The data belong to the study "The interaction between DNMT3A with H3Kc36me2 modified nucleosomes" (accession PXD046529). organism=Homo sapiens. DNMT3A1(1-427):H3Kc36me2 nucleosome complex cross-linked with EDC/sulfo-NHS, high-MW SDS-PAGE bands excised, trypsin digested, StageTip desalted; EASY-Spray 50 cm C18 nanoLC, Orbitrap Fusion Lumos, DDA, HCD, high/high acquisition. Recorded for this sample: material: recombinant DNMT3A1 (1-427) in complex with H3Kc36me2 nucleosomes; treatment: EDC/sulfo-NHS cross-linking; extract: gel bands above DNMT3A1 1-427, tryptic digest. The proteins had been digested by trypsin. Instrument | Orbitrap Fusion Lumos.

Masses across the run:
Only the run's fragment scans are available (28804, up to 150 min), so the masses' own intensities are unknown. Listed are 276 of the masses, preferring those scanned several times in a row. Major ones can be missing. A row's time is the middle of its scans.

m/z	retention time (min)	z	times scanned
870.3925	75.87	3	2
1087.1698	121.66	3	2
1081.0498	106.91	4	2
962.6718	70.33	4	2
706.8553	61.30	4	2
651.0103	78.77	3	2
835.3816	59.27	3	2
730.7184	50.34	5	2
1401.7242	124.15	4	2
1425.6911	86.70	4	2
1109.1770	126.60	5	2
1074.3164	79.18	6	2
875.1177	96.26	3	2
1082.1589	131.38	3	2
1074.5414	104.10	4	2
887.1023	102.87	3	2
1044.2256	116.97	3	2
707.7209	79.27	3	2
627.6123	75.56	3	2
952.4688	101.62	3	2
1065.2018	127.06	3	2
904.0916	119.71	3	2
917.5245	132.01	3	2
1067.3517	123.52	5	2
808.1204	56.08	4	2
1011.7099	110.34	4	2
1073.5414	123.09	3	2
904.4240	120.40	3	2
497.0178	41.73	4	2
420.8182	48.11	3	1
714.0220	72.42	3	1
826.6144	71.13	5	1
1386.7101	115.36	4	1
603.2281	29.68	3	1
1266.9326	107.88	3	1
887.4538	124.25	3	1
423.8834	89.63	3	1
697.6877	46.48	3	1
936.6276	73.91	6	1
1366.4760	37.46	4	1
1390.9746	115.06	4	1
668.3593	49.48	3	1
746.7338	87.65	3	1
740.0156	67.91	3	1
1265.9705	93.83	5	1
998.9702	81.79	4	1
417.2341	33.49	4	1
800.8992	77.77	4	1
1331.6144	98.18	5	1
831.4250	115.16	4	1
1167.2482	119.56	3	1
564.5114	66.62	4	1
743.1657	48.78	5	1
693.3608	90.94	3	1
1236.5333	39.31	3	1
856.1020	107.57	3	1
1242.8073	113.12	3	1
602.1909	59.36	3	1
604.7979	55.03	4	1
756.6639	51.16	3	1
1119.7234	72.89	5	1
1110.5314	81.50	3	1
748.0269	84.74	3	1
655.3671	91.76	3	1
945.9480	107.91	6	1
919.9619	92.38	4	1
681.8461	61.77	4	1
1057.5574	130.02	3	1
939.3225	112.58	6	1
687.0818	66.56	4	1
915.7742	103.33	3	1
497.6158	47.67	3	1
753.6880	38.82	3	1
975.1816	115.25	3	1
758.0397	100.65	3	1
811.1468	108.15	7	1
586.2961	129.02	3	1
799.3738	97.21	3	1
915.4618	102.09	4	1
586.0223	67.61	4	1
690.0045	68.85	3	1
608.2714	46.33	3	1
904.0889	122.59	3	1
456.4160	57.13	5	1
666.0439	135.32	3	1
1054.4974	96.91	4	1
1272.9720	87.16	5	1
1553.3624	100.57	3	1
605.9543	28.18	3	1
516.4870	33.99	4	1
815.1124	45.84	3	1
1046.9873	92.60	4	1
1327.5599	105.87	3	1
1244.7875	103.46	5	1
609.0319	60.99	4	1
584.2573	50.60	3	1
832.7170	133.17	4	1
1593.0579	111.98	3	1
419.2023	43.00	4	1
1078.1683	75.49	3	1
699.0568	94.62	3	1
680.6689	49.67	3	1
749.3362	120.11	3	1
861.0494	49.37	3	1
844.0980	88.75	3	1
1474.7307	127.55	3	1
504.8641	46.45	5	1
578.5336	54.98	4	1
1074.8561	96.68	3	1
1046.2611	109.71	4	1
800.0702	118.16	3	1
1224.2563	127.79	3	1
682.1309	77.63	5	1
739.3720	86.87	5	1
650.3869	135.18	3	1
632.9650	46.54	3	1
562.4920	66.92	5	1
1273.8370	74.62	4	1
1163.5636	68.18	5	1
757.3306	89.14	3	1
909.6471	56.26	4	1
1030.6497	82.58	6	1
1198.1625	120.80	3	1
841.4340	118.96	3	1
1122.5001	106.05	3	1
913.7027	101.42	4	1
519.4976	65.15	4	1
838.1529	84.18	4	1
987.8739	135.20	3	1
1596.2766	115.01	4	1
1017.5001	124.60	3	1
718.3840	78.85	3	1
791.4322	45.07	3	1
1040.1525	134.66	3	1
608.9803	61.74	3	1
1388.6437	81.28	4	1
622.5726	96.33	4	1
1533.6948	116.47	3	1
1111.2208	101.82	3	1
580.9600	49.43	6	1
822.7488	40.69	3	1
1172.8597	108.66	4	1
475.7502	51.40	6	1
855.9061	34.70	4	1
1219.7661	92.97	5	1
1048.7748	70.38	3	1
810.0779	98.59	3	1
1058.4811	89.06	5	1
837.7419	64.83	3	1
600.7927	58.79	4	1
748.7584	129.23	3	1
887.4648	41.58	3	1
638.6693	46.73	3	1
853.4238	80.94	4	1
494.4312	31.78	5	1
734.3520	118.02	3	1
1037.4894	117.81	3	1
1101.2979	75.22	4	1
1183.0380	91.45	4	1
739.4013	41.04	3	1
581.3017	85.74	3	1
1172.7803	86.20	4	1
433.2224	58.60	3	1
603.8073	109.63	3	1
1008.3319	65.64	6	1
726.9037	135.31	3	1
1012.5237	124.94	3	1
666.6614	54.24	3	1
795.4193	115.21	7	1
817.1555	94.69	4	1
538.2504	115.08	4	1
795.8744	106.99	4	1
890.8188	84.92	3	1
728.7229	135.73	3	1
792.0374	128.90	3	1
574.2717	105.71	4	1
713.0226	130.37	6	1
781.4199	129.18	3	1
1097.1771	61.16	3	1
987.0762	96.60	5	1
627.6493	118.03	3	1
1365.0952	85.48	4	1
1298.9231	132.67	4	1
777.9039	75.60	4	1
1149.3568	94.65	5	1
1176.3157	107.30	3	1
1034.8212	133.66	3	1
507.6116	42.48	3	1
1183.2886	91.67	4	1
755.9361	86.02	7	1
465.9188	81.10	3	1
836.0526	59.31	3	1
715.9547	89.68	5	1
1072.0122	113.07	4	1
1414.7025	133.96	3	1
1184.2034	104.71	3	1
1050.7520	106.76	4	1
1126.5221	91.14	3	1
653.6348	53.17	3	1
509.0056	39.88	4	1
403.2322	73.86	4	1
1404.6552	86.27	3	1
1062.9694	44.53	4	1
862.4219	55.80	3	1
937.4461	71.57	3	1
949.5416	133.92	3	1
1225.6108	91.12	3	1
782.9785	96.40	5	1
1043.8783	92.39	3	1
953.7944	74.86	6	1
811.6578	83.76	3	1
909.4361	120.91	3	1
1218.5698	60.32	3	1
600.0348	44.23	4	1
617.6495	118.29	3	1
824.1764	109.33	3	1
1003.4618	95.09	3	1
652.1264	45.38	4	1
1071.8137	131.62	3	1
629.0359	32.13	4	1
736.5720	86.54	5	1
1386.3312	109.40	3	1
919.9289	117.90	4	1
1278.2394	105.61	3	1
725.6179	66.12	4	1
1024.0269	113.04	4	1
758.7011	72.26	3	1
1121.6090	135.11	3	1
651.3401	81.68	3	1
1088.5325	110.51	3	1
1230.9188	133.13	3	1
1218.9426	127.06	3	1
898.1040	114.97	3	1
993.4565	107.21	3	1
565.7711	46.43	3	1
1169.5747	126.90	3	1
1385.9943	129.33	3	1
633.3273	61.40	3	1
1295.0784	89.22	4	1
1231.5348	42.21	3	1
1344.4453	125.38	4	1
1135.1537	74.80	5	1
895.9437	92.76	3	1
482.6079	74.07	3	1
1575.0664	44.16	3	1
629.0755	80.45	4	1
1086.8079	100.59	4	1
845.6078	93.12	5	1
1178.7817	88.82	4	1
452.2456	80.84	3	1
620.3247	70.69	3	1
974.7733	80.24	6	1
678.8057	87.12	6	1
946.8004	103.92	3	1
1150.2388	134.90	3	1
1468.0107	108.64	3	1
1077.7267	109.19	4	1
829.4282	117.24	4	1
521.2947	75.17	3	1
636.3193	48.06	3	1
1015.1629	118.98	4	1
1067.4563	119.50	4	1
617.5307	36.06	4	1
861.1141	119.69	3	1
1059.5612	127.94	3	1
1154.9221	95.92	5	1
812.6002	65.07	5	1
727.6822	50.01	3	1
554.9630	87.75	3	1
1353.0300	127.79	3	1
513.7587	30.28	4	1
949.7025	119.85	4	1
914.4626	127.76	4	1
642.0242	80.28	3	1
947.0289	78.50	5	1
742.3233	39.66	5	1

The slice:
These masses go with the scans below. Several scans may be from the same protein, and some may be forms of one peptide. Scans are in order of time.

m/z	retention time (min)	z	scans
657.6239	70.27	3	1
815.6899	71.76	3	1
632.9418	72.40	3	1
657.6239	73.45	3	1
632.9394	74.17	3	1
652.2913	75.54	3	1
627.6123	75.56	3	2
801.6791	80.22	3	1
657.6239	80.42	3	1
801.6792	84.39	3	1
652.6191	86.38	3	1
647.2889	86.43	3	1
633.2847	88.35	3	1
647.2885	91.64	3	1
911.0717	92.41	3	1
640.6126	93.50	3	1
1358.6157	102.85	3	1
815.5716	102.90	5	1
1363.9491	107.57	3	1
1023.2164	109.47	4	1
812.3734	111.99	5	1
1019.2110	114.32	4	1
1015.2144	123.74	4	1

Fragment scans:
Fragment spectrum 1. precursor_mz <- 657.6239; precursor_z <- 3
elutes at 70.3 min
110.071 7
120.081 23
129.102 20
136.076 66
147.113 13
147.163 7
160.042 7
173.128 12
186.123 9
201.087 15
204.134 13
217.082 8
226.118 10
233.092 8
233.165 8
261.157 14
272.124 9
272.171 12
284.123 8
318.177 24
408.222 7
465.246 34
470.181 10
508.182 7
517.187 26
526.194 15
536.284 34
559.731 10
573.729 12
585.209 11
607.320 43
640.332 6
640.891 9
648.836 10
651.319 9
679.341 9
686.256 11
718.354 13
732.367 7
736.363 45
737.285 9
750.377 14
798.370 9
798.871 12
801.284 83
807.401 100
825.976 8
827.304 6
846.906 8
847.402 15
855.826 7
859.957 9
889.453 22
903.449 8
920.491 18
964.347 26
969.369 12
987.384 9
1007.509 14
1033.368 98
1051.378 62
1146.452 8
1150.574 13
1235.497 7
Fragment annotation: none
Proposed sequence: none found

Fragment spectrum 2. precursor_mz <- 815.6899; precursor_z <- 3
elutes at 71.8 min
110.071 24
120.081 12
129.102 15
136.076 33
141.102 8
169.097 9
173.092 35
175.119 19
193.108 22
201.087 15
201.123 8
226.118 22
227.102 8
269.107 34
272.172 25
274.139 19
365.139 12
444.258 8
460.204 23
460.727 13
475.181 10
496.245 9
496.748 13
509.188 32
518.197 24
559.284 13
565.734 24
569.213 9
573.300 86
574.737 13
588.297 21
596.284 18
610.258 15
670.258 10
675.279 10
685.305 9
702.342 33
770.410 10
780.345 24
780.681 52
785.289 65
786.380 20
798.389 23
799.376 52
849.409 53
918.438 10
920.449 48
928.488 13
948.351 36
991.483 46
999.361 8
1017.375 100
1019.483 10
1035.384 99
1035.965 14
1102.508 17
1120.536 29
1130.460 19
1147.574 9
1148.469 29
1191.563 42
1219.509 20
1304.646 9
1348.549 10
Fragment annotation: 1017.375: b9-H2O, 1035.384: b9, 785.289: b7, 948.351: b8, 173.092: y2-CH4SO, 269.107: b2, 136.076: imm Y, 509.188: b9-H2O++, 1148.469: b10, 565.734: b10-H2O++, 110.071: imm H, 518.197: b9++, 460.204: y5-CH4SO, 1219.509: b11, 1130.460: b10-H2O, 274.139: y3-CH4SO, 610.258: b11++, 574.737: b10++, 365.139: b3-H2O, 120.081: imm F, 1348.549: b12, 670.258: b6, 569.213: b5
Proposed sequence: HMNADTDYSIAEAAFNK(ac)GETAM(ox)
Match probability: 75%

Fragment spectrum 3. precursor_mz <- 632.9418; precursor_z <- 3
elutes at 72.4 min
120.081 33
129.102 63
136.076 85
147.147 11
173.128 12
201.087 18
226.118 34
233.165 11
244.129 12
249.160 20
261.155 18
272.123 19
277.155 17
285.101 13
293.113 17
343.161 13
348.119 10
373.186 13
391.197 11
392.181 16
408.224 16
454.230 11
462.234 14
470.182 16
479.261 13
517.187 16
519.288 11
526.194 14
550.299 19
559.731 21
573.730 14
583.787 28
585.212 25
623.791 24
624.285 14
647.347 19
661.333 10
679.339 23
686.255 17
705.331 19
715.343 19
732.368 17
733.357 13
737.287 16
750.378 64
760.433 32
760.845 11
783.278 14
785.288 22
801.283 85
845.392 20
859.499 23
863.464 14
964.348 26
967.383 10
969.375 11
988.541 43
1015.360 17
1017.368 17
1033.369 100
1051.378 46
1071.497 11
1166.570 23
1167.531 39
Fragment annotation: none
Proposed sequence: none found

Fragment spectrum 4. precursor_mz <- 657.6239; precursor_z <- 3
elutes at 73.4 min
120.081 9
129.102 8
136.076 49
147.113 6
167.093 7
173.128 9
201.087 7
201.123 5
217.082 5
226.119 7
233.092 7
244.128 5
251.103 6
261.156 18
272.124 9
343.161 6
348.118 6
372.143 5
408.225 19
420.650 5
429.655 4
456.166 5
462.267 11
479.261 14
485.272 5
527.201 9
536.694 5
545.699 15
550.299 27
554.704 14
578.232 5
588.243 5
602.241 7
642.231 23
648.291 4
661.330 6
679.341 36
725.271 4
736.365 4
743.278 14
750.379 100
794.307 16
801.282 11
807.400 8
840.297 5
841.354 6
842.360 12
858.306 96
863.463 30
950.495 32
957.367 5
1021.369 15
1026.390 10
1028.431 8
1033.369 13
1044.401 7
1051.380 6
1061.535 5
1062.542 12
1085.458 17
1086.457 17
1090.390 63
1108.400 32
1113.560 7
Fragment annotation: 750.379: y7, 858.306: b7, 1090.390: b9-H2O, 136.076: imm Y, 679.341: y6, 1108.400: b9, 950.495: y9, 863.463: y8, 550.299: y5, 642.231: b5, 408.225: y3, 261.156: y2, 794.307: b7-CH4SO, 1021.369: b8, 545.699: b9-H2O++, 479.261: y4, 743.278: b6, 554.704: b9++, 272.124: internal AEA, 173.128: internal SI-CO, 120.081: imm F, 527.201: b4, 129.102: y1-H2O, 602.241: b10-H2O++, 1113.560: y10, 1044.401: b9-CH4SO, 233.092: internal YS-H2O, 167.093: a1, 201.087: internal AE, 661.330: y6-H2O, 147.113: y1, 251.103: internal YS, 343.161: internal AEAA, 840.297: b7-H2O, 372.143: b6++, 420.650: b7-H2O++, 456.166: b3, 578.232: b5-CH4SO, 244.128: y2-NH3, 957.367: b8-CH4SO, 217.082: internal DT, 201.123: internal SI, 725.271: b6-H2O, 429.655: b7++
Proposed sequence: H(cam)M(ox)NADTDYSIAEAAFNK
Match probability: 45%
Next best: (cam)-HM(ox)NADTDYSIAEAAFNK 25%
The fragments leave the site open.

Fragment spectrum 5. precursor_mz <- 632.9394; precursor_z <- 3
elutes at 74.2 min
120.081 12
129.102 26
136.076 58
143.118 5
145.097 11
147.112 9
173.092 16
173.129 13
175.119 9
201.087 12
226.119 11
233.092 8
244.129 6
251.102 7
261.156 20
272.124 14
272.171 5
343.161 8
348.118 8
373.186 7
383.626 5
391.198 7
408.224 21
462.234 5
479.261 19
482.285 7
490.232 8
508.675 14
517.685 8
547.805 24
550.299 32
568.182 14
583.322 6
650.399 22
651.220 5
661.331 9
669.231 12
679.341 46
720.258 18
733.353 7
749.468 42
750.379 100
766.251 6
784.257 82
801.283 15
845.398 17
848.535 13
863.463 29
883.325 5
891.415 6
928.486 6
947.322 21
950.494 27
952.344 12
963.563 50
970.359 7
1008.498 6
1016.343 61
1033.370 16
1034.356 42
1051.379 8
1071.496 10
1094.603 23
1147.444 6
Fragment annotation: 750.379: y7, 784.257: b7, 1016.343: b9-H2O, 136.076: imm Y, 679.341: y6, 1034.356: b9, 550.299: y5, 863.463: y8, 950.494: y9, 129.102: y1-H2O, 408.224: y3, 947.322: b8, 261.156: y2, 479.261: y4, 720.258: b7-CH4SO, 173.092: internal AE-CO, 568.182: b5, 508.675: b9-H2O++, 272.124: internal AEA, 201.087: internal AE, 120.081: imm F, 669.231: b6, 661.331: y6-H2O, 147.112: y1, 517.685: b9++, 233.092: internal YS-H2O, 343.161: internal AEAA, 391.198: y3-NH3, 970.359: b9-CH4SO, 733.353: y7-NH3, 251.102: internal YS, 766.251: b7-H2O, 1147.444: b10, 244.129: y2-NH3, 883.325: b8-CH4SO, 462.234: y4-NH3, 651.220: b6-H2O, 383.626: b7-H2O++
Proposed sequence: HM(ox)N(-nh3)ADTDYSIAEAAFNK
Match probability: 70%

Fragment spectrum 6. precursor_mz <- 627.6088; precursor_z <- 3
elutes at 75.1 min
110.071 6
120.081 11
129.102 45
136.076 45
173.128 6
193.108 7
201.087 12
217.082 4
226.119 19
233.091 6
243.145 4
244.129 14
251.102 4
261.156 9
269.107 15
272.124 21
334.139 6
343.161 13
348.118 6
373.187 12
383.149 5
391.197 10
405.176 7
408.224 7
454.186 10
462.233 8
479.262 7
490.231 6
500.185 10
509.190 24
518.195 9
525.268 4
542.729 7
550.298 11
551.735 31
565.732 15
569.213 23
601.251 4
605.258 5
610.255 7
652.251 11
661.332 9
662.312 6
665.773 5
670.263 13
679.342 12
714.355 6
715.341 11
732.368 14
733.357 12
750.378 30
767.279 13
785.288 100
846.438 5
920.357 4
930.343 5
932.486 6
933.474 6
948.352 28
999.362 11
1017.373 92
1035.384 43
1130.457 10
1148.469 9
Fragment annotation: none
Proposed sequence: unassigned

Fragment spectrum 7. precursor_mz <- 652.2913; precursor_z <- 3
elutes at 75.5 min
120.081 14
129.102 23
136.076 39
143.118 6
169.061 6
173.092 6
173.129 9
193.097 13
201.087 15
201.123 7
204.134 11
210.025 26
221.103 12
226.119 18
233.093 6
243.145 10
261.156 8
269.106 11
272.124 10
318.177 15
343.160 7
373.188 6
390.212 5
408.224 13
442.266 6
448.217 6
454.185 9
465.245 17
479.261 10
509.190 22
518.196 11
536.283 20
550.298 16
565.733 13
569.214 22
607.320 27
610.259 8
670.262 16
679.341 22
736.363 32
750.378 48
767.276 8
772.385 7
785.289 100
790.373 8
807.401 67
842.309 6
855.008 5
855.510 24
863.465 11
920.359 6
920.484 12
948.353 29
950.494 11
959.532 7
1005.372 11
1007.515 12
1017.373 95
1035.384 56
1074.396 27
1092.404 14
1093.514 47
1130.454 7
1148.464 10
Fragment annotation: 785.289: b7, 1017.373: b9-H2O, 807.401: y7, 1035.384: b9, 136.076: imm Y, 736.363: y6, 948.353: b8, 607.320: y5, 569.214: b5, 509.190: b9-H2O++, 536.283: y4, 465.245: y3, 670.262: b6, 318.177: y2, 201.087: internal AE, 120.081: imm F, 565.733: b10-H2O++, 1007.515: y9, 920.484: y8, 518.196: b9++, 204.134: y1, 269.106: b2, 272.124: internal AEA, 1148.464: b10, 454.185: b4, 173.129: internal SI-CO, 790.373: y7-NH3, 767.276: b7-H2O, 610.259: b11++, 1130.454: b10-H2O, 343.160: internal AEAA, 201.123: internal SI, 920.359: a8, 173.092: internal AE-CO, 448.217: y3-NH3
Proposed sequence: HMNADTDYSIAEAAFNK(cam)
Match probability: 35%
Next best: HMNADTDYSIAE(cam)AAFNK 35%
The fragments leave the site open.

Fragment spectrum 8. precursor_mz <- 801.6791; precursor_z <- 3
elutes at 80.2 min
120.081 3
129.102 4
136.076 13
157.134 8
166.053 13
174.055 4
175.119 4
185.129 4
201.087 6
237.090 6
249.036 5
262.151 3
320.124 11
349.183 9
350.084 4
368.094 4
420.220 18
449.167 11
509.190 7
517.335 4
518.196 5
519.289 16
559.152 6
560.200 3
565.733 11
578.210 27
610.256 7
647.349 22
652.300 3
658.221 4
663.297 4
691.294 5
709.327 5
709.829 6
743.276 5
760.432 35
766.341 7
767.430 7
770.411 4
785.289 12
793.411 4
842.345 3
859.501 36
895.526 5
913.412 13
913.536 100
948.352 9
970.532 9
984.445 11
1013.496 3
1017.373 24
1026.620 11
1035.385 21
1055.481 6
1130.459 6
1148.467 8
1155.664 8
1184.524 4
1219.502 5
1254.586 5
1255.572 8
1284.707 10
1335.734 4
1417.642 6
Fragment annotation: 1017.373: b9-H2O, 1035.385: b9, 913.412: y8, 136.076: imm Y, 166.053: y1, 785.289: b7, 320.124: y3-H2O, 984.445: y9, 449.167: y4-H2O, 565.733: b10-H2O++, 948.352: b8, 1255.572: y12, 1148.467: b10, 766.341: y7, 509.190: b9-H2O++, 610.256: b11++, 237.090: y2, 1130.459: b10-H2O, 1055.481: y10, 1219.502: b11, 518.196: b9++, 1184.524: y11, 120.081: imm F, 652.300: y6
Proposed sequence: HMNADTDYSIAEAAFNKGETAM(ox)
Match probability: 99%

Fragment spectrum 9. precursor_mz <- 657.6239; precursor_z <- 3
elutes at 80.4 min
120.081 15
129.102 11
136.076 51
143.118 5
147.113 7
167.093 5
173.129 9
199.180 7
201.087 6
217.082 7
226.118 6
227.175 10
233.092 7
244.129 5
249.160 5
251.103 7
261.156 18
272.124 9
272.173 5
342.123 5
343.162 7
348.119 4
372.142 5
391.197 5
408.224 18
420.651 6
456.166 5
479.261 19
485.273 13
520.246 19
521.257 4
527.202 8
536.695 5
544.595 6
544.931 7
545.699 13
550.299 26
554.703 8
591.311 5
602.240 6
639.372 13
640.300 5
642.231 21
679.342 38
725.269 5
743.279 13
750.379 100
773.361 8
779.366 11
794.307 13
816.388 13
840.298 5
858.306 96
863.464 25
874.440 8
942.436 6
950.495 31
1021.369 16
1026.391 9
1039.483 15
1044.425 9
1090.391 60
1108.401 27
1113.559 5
Fragment annotation: 750.379: y7, 858.306: b7, 1090.391: b9-H2O, 136.076: imm Y, 679.342: y6, 950.495: y9, 1108.401: b9, 550.299: y5, 863.464: y8, 642.231: b5, 479.261: y4, 408.224: y3, 261.156: y2, 1021.369: b8, 120.081: imm F, 743.279: b6, 545.699: b9-H2O++, 794.307: b7-CH4SO, 129.102: y1-H2O, 272.124: internal AEA, 527.202: b4, 554.703: b9++, 147.113: y1, 233.092: internal YS-H2O, 217.082: internal DT, 251.103: internal YS, 343.162: internal AEAA, 602.240: b10-H2O++, 420.651: b7-H2O++, 201.087: internal AE, 725.269: b6-H2O, 372.142: b6++, 167.093: a1, 342.123: b2, 244.129: y2-NH3, 840.298: b7-H2O, 391.197: y3-NH3, 456.166: b3, 1113.559: y10
Proposed sequence: H(cam)M(ox)NADTDYSIAEAAFNK
Match probability: 60%
Next best: (cam)-HM(ox)NADTDYSIAEAAFNK 30%
The fragments leave the site open.

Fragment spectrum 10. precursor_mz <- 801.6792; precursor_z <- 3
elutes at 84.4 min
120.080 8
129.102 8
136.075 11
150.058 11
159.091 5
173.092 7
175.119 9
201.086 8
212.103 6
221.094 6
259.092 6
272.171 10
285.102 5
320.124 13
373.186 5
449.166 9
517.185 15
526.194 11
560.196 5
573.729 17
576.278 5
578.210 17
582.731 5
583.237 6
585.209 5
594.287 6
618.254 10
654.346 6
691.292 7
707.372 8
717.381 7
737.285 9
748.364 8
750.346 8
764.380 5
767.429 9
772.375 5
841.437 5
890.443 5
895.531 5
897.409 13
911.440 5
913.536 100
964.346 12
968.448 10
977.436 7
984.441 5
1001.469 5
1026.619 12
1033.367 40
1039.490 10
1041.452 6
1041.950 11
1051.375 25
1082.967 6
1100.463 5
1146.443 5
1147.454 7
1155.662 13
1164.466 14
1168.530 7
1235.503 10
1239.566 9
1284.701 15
Fragment annotation: 1033.367: b9-H2O, 1051.375: b9, 573.729: b10-H2O++, 517.185: b9-H2O++, 1164.466: b10, 897.409: y8, 964.346: b8, 136.075: imm Y, 1041.950: b19++ isotope, 150.058: y1, 526.194: b9++, 618.254: b11++, 968.448: y9, 1235.503: b11, 1039.490: y10, 1239.566: y12, 737.285: b7-CH4SO, 750.346: y7, 120.080: imm F, 201.086: internal AE, 173.092: internal TA, 1168.530: y11, 1041.452: b19++, 1082.967: b20-H2O++, 583.237: b10++ isotope, 221.094: y2, 585.209: b5, 1146.443: b10-H2O, 285.102: b2, 582.731: b10++, 1100.463: b10-CH4SO
Proposed sequence: HM(ox)NADTDYSIAEAAFNKGETAM
Match probability: 98%

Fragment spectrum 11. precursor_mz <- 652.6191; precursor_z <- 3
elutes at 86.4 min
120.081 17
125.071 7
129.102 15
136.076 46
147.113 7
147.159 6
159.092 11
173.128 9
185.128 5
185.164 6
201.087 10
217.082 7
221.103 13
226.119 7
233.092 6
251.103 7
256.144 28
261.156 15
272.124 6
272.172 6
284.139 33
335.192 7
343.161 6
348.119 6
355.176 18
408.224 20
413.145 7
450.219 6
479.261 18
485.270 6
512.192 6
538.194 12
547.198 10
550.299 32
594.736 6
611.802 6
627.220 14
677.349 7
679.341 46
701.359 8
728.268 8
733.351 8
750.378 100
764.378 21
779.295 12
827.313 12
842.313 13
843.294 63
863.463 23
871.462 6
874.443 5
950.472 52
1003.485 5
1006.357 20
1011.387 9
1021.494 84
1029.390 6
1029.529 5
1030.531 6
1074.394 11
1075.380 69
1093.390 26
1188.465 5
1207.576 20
Fragment annotation: 750.378: y7, 1075.380: b9-H2O, 843.294: b7, 136.076: imm Y, 679.341: y6, 550.299: y5, 1093.390: b9, 863.463: y8, 408.224: y3, 1006.357: b8, 479.261: y4, 120.081: imm F, 261.156: y2, 129.102: y1-H2O, 627.220: b5, 538.194: b9-H2O++, 779.295: b7-CH4SO, 547.198: b9++, 201.087: internal AE, 728.268: b6, 733.351: y7-NH3, 413.145: b7-H2O++, 147.113: y1, 217.082: internal DT, 251.103: internal YS, 512.192: b4, 272.124: internal AEA, 233.092: internal YS-H2O, 1029.390: b9-CH4SO, 594.736: b10-H2O++, 343.161: internal AEAA, 1188.465: b10-H2O, 185.128: internal IA
Proposed sequence: (ac)-HM(ox)NADTDYSIAEAAFNK
Match probability: 65%

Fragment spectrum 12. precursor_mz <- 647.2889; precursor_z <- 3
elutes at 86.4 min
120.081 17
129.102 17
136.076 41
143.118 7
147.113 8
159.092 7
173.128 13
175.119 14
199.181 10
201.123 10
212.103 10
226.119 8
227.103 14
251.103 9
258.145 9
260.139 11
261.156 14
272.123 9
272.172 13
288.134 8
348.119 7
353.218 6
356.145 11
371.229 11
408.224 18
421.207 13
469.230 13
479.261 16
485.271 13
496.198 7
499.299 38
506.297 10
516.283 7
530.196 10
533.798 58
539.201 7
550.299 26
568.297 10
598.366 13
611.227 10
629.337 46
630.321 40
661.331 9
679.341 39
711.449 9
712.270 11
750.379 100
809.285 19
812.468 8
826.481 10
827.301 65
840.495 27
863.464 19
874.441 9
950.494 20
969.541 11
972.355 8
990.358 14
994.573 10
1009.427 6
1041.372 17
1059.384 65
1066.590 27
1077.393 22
Fragment annotation: 750.379: y7, 827.301: b7, 1059.384: b9-H2O, 136.076: imm Y, 679.341: y6, 550.299: y5, 1077.393: b9, 950.494: y9, 809.285: b7-H2O, 863.464: y8, 408.224: y3, 120.081: imm F, 129.102: y1-H2O, 479.261: y4, 990.358: b8, 261.156: y2, 173.128: internal SI-CO, 712.270: b6, 530.196: b9-H2O++, 201.123: internal SI, 611.227: b5, 272.123: internal AEA, 661.331: y6-H2O, 251.103: internal YS, 972.355: b8-H2O, 147.113: y1, 496.198: b4, 539.201: b9++
Proposed sequence: (+26)-HM(ox)NADTDYSIAEAAFNK
Match probability: 60%

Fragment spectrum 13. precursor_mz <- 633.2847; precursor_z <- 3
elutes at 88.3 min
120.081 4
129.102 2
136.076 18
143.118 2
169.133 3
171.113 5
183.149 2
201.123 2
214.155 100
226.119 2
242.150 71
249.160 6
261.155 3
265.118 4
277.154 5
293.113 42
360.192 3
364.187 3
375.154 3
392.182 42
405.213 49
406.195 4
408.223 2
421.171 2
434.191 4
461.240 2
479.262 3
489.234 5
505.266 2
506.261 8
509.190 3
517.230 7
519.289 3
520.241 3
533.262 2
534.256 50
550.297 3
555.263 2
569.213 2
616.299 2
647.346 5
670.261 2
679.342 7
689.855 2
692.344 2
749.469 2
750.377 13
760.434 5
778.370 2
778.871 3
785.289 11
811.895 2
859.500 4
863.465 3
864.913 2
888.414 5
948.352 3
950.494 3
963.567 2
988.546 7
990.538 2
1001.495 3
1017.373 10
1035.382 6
Compared with scan 8, this peptide measures about 505.18 Da lighter. The peaks in common include that scan's b7, b8 and b9. Shifted by that mass: that scan's y7 to 261.155 (y2 here), y8 to 408.223 (y3 here), y9 to 479.262 (y4 here), y10 to 550.297 (y5 here), y11 to 679.342 (y6 here).
Fragment annotation: 136.076: imm Y, 750.377: y7, 785.289: b7, 1017.373: b9-H2O, 679.342: y6, 1035.382: b9, 120.081: imm F, 863.465: y8, 550.297: y5, 950.494: y9, 261.155: y2, 509.190: b9-H2O++, 948.352: b8, 479.262: y4, 569.213: b5, 408.223: y3, 129.102: y1-H2O, 670.261: b6
Proposed sequence: HMNADTDYSIAEAAFNK
Match probability: 99%

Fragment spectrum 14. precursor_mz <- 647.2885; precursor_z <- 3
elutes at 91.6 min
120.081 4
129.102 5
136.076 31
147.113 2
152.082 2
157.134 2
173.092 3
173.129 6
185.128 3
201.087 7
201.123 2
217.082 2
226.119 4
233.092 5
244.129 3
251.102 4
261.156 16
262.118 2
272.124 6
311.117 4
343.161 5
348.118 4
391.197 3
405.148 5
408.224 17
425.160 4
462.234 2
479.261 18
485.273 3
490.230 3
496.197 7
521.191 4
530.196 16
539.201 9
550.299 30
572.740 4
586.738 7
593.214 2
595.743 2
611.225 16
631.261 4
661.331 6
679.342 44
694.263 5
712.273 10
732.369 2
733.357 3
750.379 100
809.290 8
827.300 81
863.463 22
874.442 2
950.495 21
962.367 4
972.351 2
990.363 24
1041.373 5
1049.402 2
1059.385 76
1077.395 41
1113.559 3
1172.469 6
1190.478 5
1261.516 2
Fragment annotation: 750.379: y7, 827.300: b7, 1059.385: b9-H2O, 679.342: y6, 1077.395: b9, 136.076: imm Y, 550.299: y5, 990.363: b8, 863.463: y8, 950.495: y9, 479.261: y4, 408.224: y3, 611.225: b5, 530.196: b9-H2O++, 261.156: y2, 712.273: b6, 539.201: b9++, 809.290: b7-H2O, 201.087: internal AE, 586.738: b10-H2O++, 496.197: b4, 173.129: internal SI-CO, 272.124: internal AEA, 1172.469: b10-H2O, 661.331: y6-H2O, 129.102: y1-H2O, 1190.478: b10, 694.263: b6-H2O, 233.092: internal YS-H2O, 405.148: b7-H2O++, 343.161: internal AEAA, 631.261: b11++, 962.367: a8, 120.081: imm F, 425.160: b3, 251.102: internal YS, 311.117: b2, 244.129: y2-NH3, 185.128: internal IA, 1113.559: y10, 391.197: y3-NH3, 173.092: internal AE-CO, 733.357: y7-NH3, 462.234: y4-NH3, 217.082: internal DT, 147.113: y1, 1261.516: b11, 732.369: y7-H2O, 201.123: internal SI, 262.118: internal FN, 972.351: b8-H2O, 1049.402: a9, 157.134: internal IA-CO, 593.214: b5-H2O, 595.743: b10++, 152.082: a1
Proposed sequence: (ac)-HMNADTDYSIAEAAFNK
Match probability: 45%

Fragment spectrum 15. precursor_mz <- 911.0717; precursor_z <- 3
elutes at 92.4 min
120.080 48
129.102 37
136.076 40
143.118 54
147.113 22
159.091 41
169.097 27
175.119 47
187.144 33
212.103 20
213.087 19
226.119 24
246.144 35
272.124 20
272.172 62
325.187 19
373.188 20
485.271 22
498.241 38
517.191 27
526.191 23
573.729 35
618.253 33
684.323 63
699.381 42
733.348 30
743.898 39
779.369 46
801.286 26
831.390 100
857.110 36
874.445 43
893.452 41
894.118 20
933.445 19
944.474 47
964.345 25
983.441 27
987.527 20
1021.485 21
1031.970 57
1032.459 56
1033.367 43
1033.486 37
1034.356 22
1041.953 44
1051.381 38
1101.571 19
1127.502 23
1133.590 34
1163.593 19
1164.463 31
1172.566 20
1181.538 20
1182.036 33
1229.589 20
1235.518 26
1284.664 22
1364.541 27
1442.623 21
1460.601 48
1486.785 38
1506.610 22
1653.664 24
Against scan 10, the neutral mass is about 328.18 Da heavier. The peaks in common include scan 10's b8, b9, b9++, b10, b11 and b11++.
Fragment annotation: 684.323: y13++, 1032.459: b19-H2O++, 120.080: imm F, 779.369: y7, 1033.367: b9-H2O, 136.076: imm Y, 1051.381: b9, 573.729: b10-H2O++, 246.144: y2, 618.253: b11++, 1164.463: b10, 517.191: b9-H2O++, 1364.541: b12, 1235.518: b11, 801.286: b7, 964.345: b8, 1653.664: b15, 1127.502: b21++, 526.191: b9++, 1034.356: b9-NH3, 1506.610: b14, 1442.623: b14-CH4SO, 272.124: internal AEA
Proposed sequence: HM(ox)NADTDYSIAEAAFNKGETAMTIN
Match probability: 90%

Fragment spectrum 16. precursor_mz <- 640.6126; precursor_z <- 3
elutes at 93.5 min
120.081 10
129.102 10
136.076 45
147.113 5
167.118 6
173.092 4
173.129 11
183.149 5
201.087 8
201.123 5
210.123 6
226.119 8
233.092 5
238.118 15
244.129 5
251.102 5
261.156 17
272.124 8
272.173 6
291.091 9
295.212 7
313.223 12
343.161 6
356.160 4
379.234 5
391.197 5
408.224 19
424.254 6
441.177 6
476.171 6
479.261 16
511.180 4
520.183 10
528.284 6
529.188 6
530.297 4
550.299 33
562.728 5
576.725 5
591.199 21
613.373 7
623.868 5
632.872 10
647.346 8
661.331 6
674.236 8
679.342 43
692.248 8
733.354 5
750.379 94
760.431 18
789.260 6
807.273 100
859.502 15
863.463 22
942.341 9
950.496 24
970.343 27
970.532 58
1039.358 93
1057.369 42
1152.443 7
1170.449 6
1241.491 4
Fragment annotation: none
Proposed sequence: no reliable match

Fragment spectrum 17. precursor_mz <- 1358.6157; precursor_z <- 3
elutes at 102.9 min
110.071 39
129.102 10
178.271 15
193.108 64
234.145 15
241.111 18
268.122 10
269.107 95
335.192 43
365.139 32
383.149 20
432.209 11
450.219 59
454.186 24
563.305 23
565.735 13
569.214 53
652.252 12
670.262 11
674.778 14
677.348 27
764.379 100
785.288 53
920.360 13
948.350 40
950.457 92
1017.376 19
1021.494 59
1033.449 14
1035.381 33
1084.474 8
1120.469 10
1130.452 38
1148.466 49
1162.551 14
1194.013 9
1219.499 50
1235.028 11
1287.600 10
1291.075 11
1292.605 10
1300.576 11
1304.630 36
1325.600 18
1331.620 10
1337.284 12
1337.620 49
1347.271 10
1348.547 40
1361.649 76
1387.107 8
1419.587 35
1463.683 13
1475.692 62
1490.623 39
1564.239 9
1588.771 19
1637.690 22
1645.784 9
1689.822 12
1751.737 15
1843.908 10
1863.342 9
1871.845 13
Against scan 8, the neutral mass is about 1670.81 Da heavier. Recurring here: that scan's b7, b8, b9, b10 and b11.
Fragment annotation: 764.379: y7, 269.107: b2, 950.457: y8, 1361.649: y12, 1475.692: y13, 450.219: y4, 1021.494: y9, 785.288: b7, 569.214: b5, 1219.499: b11, 1148.466: b10, 1337.620: p-CH4SO+++ isotope, 335.192: y3, 948.350: b8, 1348.547: b12, 1490.623: b14, 110.071: imm H, 1130.452: b10-H2O, 1304.630: y11, 1419.587: b13, 1035.381: b9, 365.139: b3-H2O, 677.348: y6, 454.186: b4, 563.305: y5, 1637.690: b15, 383.149: b3, 1017.376: b9-H2O, 1588.771: y14, 241.111: a2, 234.145: y2, 1751.737: b16, 1033.449: b19++, 674.778: b12++, 1463.683: y27++, 920.360: a8, 565.735: b10-H2O++, 1689.822: y15, 652.252: b6-H2O, 1337.284: p-CH4SO+++, 1291.075: b24-H2O++, 1235.028: b23-NH3++, 670.262: b6, 432.209: y4-H2O, 1292.605: y23++, 1120.469: a10, 1287.600: y11-NH3, 1843.908: y17-CH4SO, 129.102: y1-H2O
Proposed sequence: HMNADTDYSIAEAAFNKGETAM(ox)TINGPWAWSNIDTSK
Match probability: 99%

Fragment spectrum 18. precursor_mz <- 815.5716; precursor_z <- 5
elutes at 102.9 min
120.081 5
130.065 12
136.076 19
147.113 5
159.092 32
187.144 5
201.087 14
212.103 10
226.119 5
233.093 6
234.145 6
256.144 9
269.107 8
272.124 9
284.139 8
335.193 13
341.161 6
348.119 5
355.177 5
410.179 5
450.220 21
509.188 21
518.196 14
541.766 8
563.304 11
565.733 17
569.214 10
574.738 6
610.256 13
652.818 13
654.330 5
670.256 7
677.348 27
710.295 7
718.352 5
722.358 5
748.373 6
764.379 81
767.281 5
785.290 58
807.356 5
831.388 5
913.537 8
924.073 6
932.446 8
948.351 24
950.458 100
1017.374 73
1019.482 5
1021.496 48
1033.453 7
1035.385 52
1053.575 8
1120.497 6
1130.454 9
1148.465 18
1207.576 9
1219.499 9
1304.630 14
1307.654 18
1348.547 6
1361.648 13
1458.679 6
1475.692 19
The same neutral mass as scan 17, at another charge and at about the same time. Shared peaks include scan 17's y5, y6, y7, y8, y9, y11, y12 and y13.
Fragment annotation: 950.458: y8, 764.379: y7, 1017.374: b9-H2O, 785.290: b7, 1035.385: b9, 1021.496: y9, 677.348: y6, 948.351: b8, 450.220: y4, 509.188: b9-H2O++, 136.076: imm Y, 1475.692: y13, 1148.465: b10, 565.733: b10-H2O++, 518.196: b9++, 1304.630: y11, 201.087: internal AE, 652.818: y11++, 610.256: b11++, 1361.648: y12, 335.193: y3, 563.304: y5, 569.214: b5, 256.144: internal PW-CO, 1207.576: y10, 1219.499: b11, 272.124: internal AEA, 1130.454: b10-H2O, 932.446: y8-H2O, 284.139: internal PW, 269.107: b2, 1033.453: b19++, 710.295: b13++, 670.256: b6, 924.073: b26+++, 234.145: y2, 341.161: internal GPW, 574.738: b10++, 1348.547: b12, 120.081: imm F, 767.281: b7-H2O, 147.113: y1, 355.177: internal PWA
Proposed sequence: HMNADTDYSIAEAAFNKGETAM(ox)TINGPWAWSNIDTSK
Match probability: 99%

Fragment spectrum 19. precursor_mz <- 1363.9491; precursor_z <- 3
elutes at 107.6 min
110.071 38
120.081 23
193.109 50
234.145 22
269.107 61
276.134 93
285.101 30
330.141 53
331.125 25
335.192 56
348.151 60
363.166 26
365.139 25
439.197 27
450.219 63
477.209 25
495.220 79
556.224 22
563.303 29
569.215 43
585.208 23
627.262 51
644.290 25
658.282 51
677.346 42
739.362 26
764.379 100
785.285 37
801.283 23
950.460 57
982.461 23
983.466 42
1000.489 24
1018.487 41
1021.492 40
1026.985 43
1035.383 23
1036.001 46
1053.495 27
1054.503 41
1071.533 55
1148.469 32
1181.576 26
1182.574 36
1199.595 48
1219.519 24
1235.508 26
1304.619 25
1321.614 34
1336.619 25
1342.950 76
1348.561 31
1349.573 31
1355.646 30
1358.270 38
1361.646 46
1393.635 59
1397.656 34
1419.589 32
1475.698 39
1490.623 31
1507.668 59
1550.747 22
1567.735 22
Relative to scan 17, this peptide measures about 16.00 Da heavier. Recurring here: that scan's y2, y3, y4, y5, y6, y7, y8 and y9.
Fragment annotation: 764.379: y7, 450.219: y4, 269.107: b2, 1507.668: y13, 1393.635: y12, 950.460: y8, 335.192: y3, 569.215: b5, 677.346: y6, 1021.492: y9, 110.071: imm H, 1358.270: p-NH3+++, 785.285: b7, 1419.589: b13, 1148.469: b10, 1490.623: b14, 563.303: y5, 365.139: b3-H2O, 1336.619: y11, 1035.383: b9, 120.081: imm F, 234.145: y2
Proposed sequence: HMNADTDYSIAEAAFNKGETAMTINGP(ox)W(ox)AWSNIDTSK
Match probability: 70%
Next best: HMNADTDYSIAEAAFNKGETAM(ox)TINGPW(ox)AWSNIDTSK 20%; HMNADTDYSIAEAAFNKGETAM(ox)TINGP(ox)WAWSNIDTSK 10%
The fragments leave the site open.

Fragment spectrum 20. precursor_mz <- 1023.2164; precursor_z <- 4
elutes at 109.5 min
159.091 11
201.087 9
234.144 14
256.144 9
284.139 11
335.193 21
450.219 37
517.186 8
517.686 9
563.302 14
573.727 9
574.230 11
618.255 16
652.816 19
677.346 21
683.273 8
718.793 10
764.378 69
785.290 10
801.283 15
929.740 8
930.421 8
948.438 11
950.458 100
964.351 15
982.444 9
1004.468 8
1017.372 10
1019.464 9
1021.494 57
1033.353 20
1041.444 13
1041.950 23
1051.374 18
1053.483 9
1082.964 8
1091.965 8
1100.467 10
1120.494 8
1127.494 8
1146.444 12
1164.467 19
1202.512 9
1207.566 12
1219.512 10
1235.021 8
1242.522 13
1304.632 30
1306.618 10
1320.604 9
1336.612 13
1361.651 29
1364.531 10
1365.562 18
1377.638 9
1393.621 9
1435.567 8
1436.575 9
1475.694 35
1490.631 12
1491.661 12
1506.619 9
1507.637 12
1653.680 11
Relative to scan 17, the neutral mass is about 16.01 Da heavier. Recurring here: scan 17's y5, y6, y7, y8, y9, y11, y12 and y13. Shifted by that mass: scan 17's b7 to 801.283, b8 to 964.351, b9 to 1051.374, b10 to 1164.467, b12 to 1364.531.
Fragment annotation: 950.458: y8, 764.378: y7, 1021.494: y9, 450.219: y4, 1475.694: y13, 1304.632: y11, 1361.651: y12, 1041.950: b19++ isotope, 335.193: y3, 677.346: y6, 1033.353: b9-H2O, 1164.467: b10, 652.816: y11++, 1051.374: b9, 618.255: b11++, 801.283: b7, 964.351: b8, 234.144: y2, 563.302: y5, 1041.444: b19++, 1242.522: b23-H2O++, 1207.566: y10, 1146.444: b10-H2O, 574.230: b10-NH3++, 284.139: internal PW, 1653.680: b15, 159.091: imm W, 1364.531: b12, 1100.467: b10-CH4SO, 573.727: b10-H2O++, 1506.619: b14, 201.087: internal AE, 1436.575: b13 isotope, 256.144: internal PW-CO, 1393.621: b26++, 517.686: b9-NH3++, 1435.567: b13, 1004.468: y9-NH3, 1082.964: b20-H2O++, 517.186: b9-H2O++, 1127.494: b21++, 1091.965: b20++
Proposed sequence: HM(ox)NADTDYSIAEAAFNKGETAM(ox)TINGPWAWSNIDTSK
Match probability: 98%

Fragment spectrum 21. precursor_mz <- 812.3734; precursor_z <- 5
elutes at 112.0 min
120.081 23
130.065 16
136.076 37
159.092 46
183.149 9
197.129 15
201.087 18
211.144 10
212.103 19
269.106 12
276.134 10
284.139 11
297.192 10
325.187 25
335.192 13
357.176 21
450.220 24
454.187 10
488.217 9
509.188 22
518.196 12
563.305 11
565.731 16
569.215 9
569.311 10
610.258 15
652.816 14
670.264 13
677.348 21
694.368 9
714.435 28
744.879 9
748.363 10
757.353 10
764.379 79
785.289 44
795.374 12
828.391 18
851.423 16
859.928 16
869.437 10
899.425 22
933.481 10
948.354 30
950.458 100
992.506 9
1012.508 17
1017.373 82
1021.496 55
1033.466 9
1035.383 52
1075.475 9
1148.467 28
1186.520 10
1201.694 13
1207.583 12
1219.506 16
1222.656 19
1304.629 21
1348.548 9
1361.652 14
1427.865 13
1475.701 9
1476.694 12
Compared with scan 18, the neutral mass is about 15.99 Da lighter. The peaks in common include scan 18's y7, y8, y9, y10, y11, y11++, y12 and y13.
Fragment annotation: 950.458: y8, 1017.373: b9-H2O, 764.379: y7, 1021.496: y9, 1035.383: b9, 785.289: b7, 136.076: imm Y, 948.354: b8, 1148.467: b10, 450.220: y4, 120.081: imm F, 509.188: b9-H2O++, 677.348: y6, 1304.629: y11, 201.087: internal AE, 565.731: b10-H2O++, 1219.506: b11, 610.258: b11++, 1361.652: y12, 652.816: y11++, 335.192: y3, 670.264: b6, 1207.583: y10, 269.106: b2, 1476.694: y13 isotope, 518.196: b9++, 284.139: internal PW, 563.305: y5, 454.187: b4, 1475.701: y13, 1348.548: b12, 569.215: b5
Proposed sequence: HMNADTDYSIAEAAFNKGETAMTINGPWAWSNIDTSK
Match probability: 99%

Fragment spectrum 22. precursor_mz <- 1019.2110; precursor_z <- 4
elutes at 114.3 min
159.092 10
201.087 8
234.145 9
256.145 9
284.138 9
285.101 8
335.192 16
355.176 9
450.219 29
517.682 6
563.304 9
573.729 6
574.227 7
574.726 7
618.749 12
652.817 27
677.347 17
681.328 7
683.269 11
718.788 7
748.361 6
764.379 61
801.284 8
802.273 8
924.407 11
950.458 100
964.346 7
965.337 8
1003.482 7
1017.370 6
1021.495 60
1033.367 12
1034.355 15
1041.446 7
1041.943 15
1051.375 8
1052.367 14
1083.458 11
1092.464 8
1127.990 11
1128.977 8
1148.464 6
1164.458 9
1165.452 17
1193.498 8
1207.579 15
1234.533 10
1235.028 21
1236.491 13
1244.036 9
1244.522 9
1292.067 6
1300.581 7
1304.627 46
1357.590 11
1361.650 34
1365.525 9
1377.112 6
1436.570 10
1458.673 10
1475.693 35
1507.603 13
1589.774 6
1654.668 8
The same neutral mass as scan 18, in a different charge state, but 11 min later. A modification may sit on another residue here, which would move the fragments between the two sites. The peaks in common include scan 18's y7, y8, y9, y10, y11, y11++, y12 and y13.
Fragment annotation: 950.458: y8, 764.379: y7, 1021.495: y9, 1304.627: y11, 1475.693: y13, 1361.650: y12, 450.219: y4, 652.817: y11++, 1235.028: b23-NH3++, 677.347: y6, 335.192: y3, 1041.943: b19++ isotope, 1034.355: b9-NH3, 1207.579: y10, 1033.367: b9-H2O, 1083.458: b20-NH3++, 1458.673: y13-NH3, 1234.533: b23-H2O++, 159.092: y3-H2O++, 256.145: internal PW-CO, 355.176: internal PWA, 563.304: y5, 284.138: internal PW, 234.145: y2, 1164.458: b10, 1051.375: b9, 801.284: b7, 201.087: internal AE, 285.101: b2, 1003.482: y9-H2O, 574.726: b10-NH3++ isotope, 574.227: b10-NH3++, 681.328: y12++, 964.346: b8, 1041.446: b19++, 573.729: b10-H2O++, 517.682: b9-NH3++
Proposed sequence: HM(ox)NADTDYSIAEAAFNKGETAMTINGPWAWSNIDTSK
Match probability: 95%

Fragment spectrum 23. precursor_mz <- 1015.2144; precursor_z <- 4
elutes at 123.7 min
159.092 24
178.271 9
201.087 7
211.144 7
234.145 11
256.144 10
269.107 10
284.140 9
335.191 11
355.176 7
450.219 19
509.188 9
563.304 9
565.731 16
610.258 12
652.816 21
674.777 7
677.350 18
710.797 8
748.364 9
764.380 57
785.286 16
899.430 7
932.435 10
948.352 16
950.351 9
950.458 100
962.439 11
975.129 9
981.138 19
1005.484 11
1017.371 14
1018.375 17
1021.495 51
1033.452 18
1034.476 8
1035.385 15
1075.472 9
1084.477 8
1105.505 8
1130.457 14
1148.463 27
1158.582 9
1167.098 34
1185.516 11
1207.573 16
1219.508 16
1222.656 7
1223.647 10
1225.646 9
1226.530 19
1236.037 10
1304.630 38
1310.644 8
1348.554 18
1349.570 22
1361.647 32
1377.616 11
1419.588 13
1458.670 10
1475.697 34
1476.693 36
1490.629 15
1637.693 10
Same neutral mass as scan 21, at another charge, but 12 min later. Recurring here: scan 21's y7, y8, y9, y10, y11, y11++, y12 and y13.
Fragment annotation: 950.458: y8, 764.380: y7, 1021.495: y9, 1304.630: y11, 1476.693: y13 isotope, 1475.697: y13, 1361.647: y12, 1148.463: b10, 159.092: y3-H2O++, 652.816: y11++, 1226.530: b23-H2O++, 450.219: y4, 1348.554: b12, 1033.452: b19++, 677.350: y6, 1018.375: b9-H2O isotope, 948.352: b8, 1207.573: y10, 1219.508: b11, 565.731: b10-H2O++, 785.286: b7, 1490.629: b14, 1035.385: b9, 1017.371: b9-H2O, 1130.457: b10-H2O, 1419.588: b13, 610.258: b11++, 335.191: y3, 234.145: y2, 1377.616: b26++, 269.107: b2, 1458.670: y13-NH3, 256.144: internal PW-CO, 1637.693: b15, 563.304: y5, 509.188: b9-H2O++, 1075.472: b20-NH3++, 284.140: internal PW, 674.777: b12++, 201.087: internal AE, 355.176: internal PWA
Proposed sequence: HMNADTDYSIAEAAFNKGETAMTINGPWAWSNIDTSK
Match probability: 99%

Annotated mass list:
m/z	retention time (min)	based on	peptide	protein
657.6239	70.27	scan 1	unassigned	-
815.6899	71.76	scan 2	HMNADTDYSIAEAAFNK(ac)GETAM(ox) (uncertain)	malE, if the peptide is right
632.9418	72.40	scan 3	unassigned	-
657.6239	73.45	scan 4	H(cam)M(ox)NADTDYSIAEAAFNK (only a guess)	malE, if the peptide is right
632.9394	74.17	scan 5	HM(ox)N(-nh3)ADTDYSIAEAAFNK (uncertain)	malE, if the peptide is right
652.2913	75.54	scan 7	HMNADTDYSIAEAAFNK(cam) (only a guess)	malE, if the peptide is right
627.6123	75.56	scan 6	unassigned	-
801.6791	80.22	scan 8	HMNADTDYSIAEAAFNKGETAM(ox)	malE
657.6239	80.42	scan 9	H(cam)M(ox)NADTDYSIAEAAFNK (site uncertain)	malE
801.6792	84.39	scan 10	HM(ox)NADTDYSIAEAAFNKGETAM	malE
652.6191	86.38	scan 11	(ac)-HM(ox)NADTDYSIAEAAFNK (uncertain)	malE, if the peptide is right
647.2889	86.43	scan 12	(+26)-HM(ox)NADTDYSIAEAAFNK (uncertain)	malE, if the peptide is right
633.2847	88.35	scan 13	HMNADTDYSIAEAAFNK	malE
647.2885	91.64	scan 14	(ac)-HMNADTDYSIAEAAFNK (only a guess)	malE, if the peptide is right
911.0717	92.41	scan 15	HM(ox)NADTDYSIAEAAFNKGETAMTIN	malE
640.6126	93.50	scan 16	unassigned	-
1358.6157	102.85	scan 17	HMNADTDYSIAEAAFNKGETAM(ox)TINGPWAWSNIDTSK	malE
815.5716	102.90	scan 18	HMNADTDYSIAEAAFNKGETAM(ox)TINGPWAWSNIDTSK	malE
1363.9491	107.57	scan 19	HMNADTDYSIAEAAFNKGETAMTINGP(ox)W(ox)AWSNIDTSK (site uncertain)	malE
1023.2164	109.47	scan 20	HM(ox)NADTDYSIAEAAFNKGETAM(ox)TINGPWAWSNIDTSK	malE
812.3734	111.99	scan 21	HMNADTDYSIAEAAFNKGETAMTINGPWAWSNIDTSK	malE
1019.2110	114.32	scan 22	HM(ox)NADTDYSIAEAAFNKGETAMTINGPWAWSNIDTSK	malE
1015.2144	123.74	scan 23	HMNADTDYSIAEAAFNKGETAMTINGPWAWSNIDTSK	malE

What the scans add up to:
- Scans 8, 9, 10, 13, 15, 17, 18, 19, 20, 21, 22 and 23: 4 peptides of Maltose/maltodextrin-binding periplasmic protein (malE, P0AEX9, Escherichia coli). These scans cover residues 229-265 of its 396 residues. Scans 2, 4, 5, 7, 11, 12 and 14 may belong here too.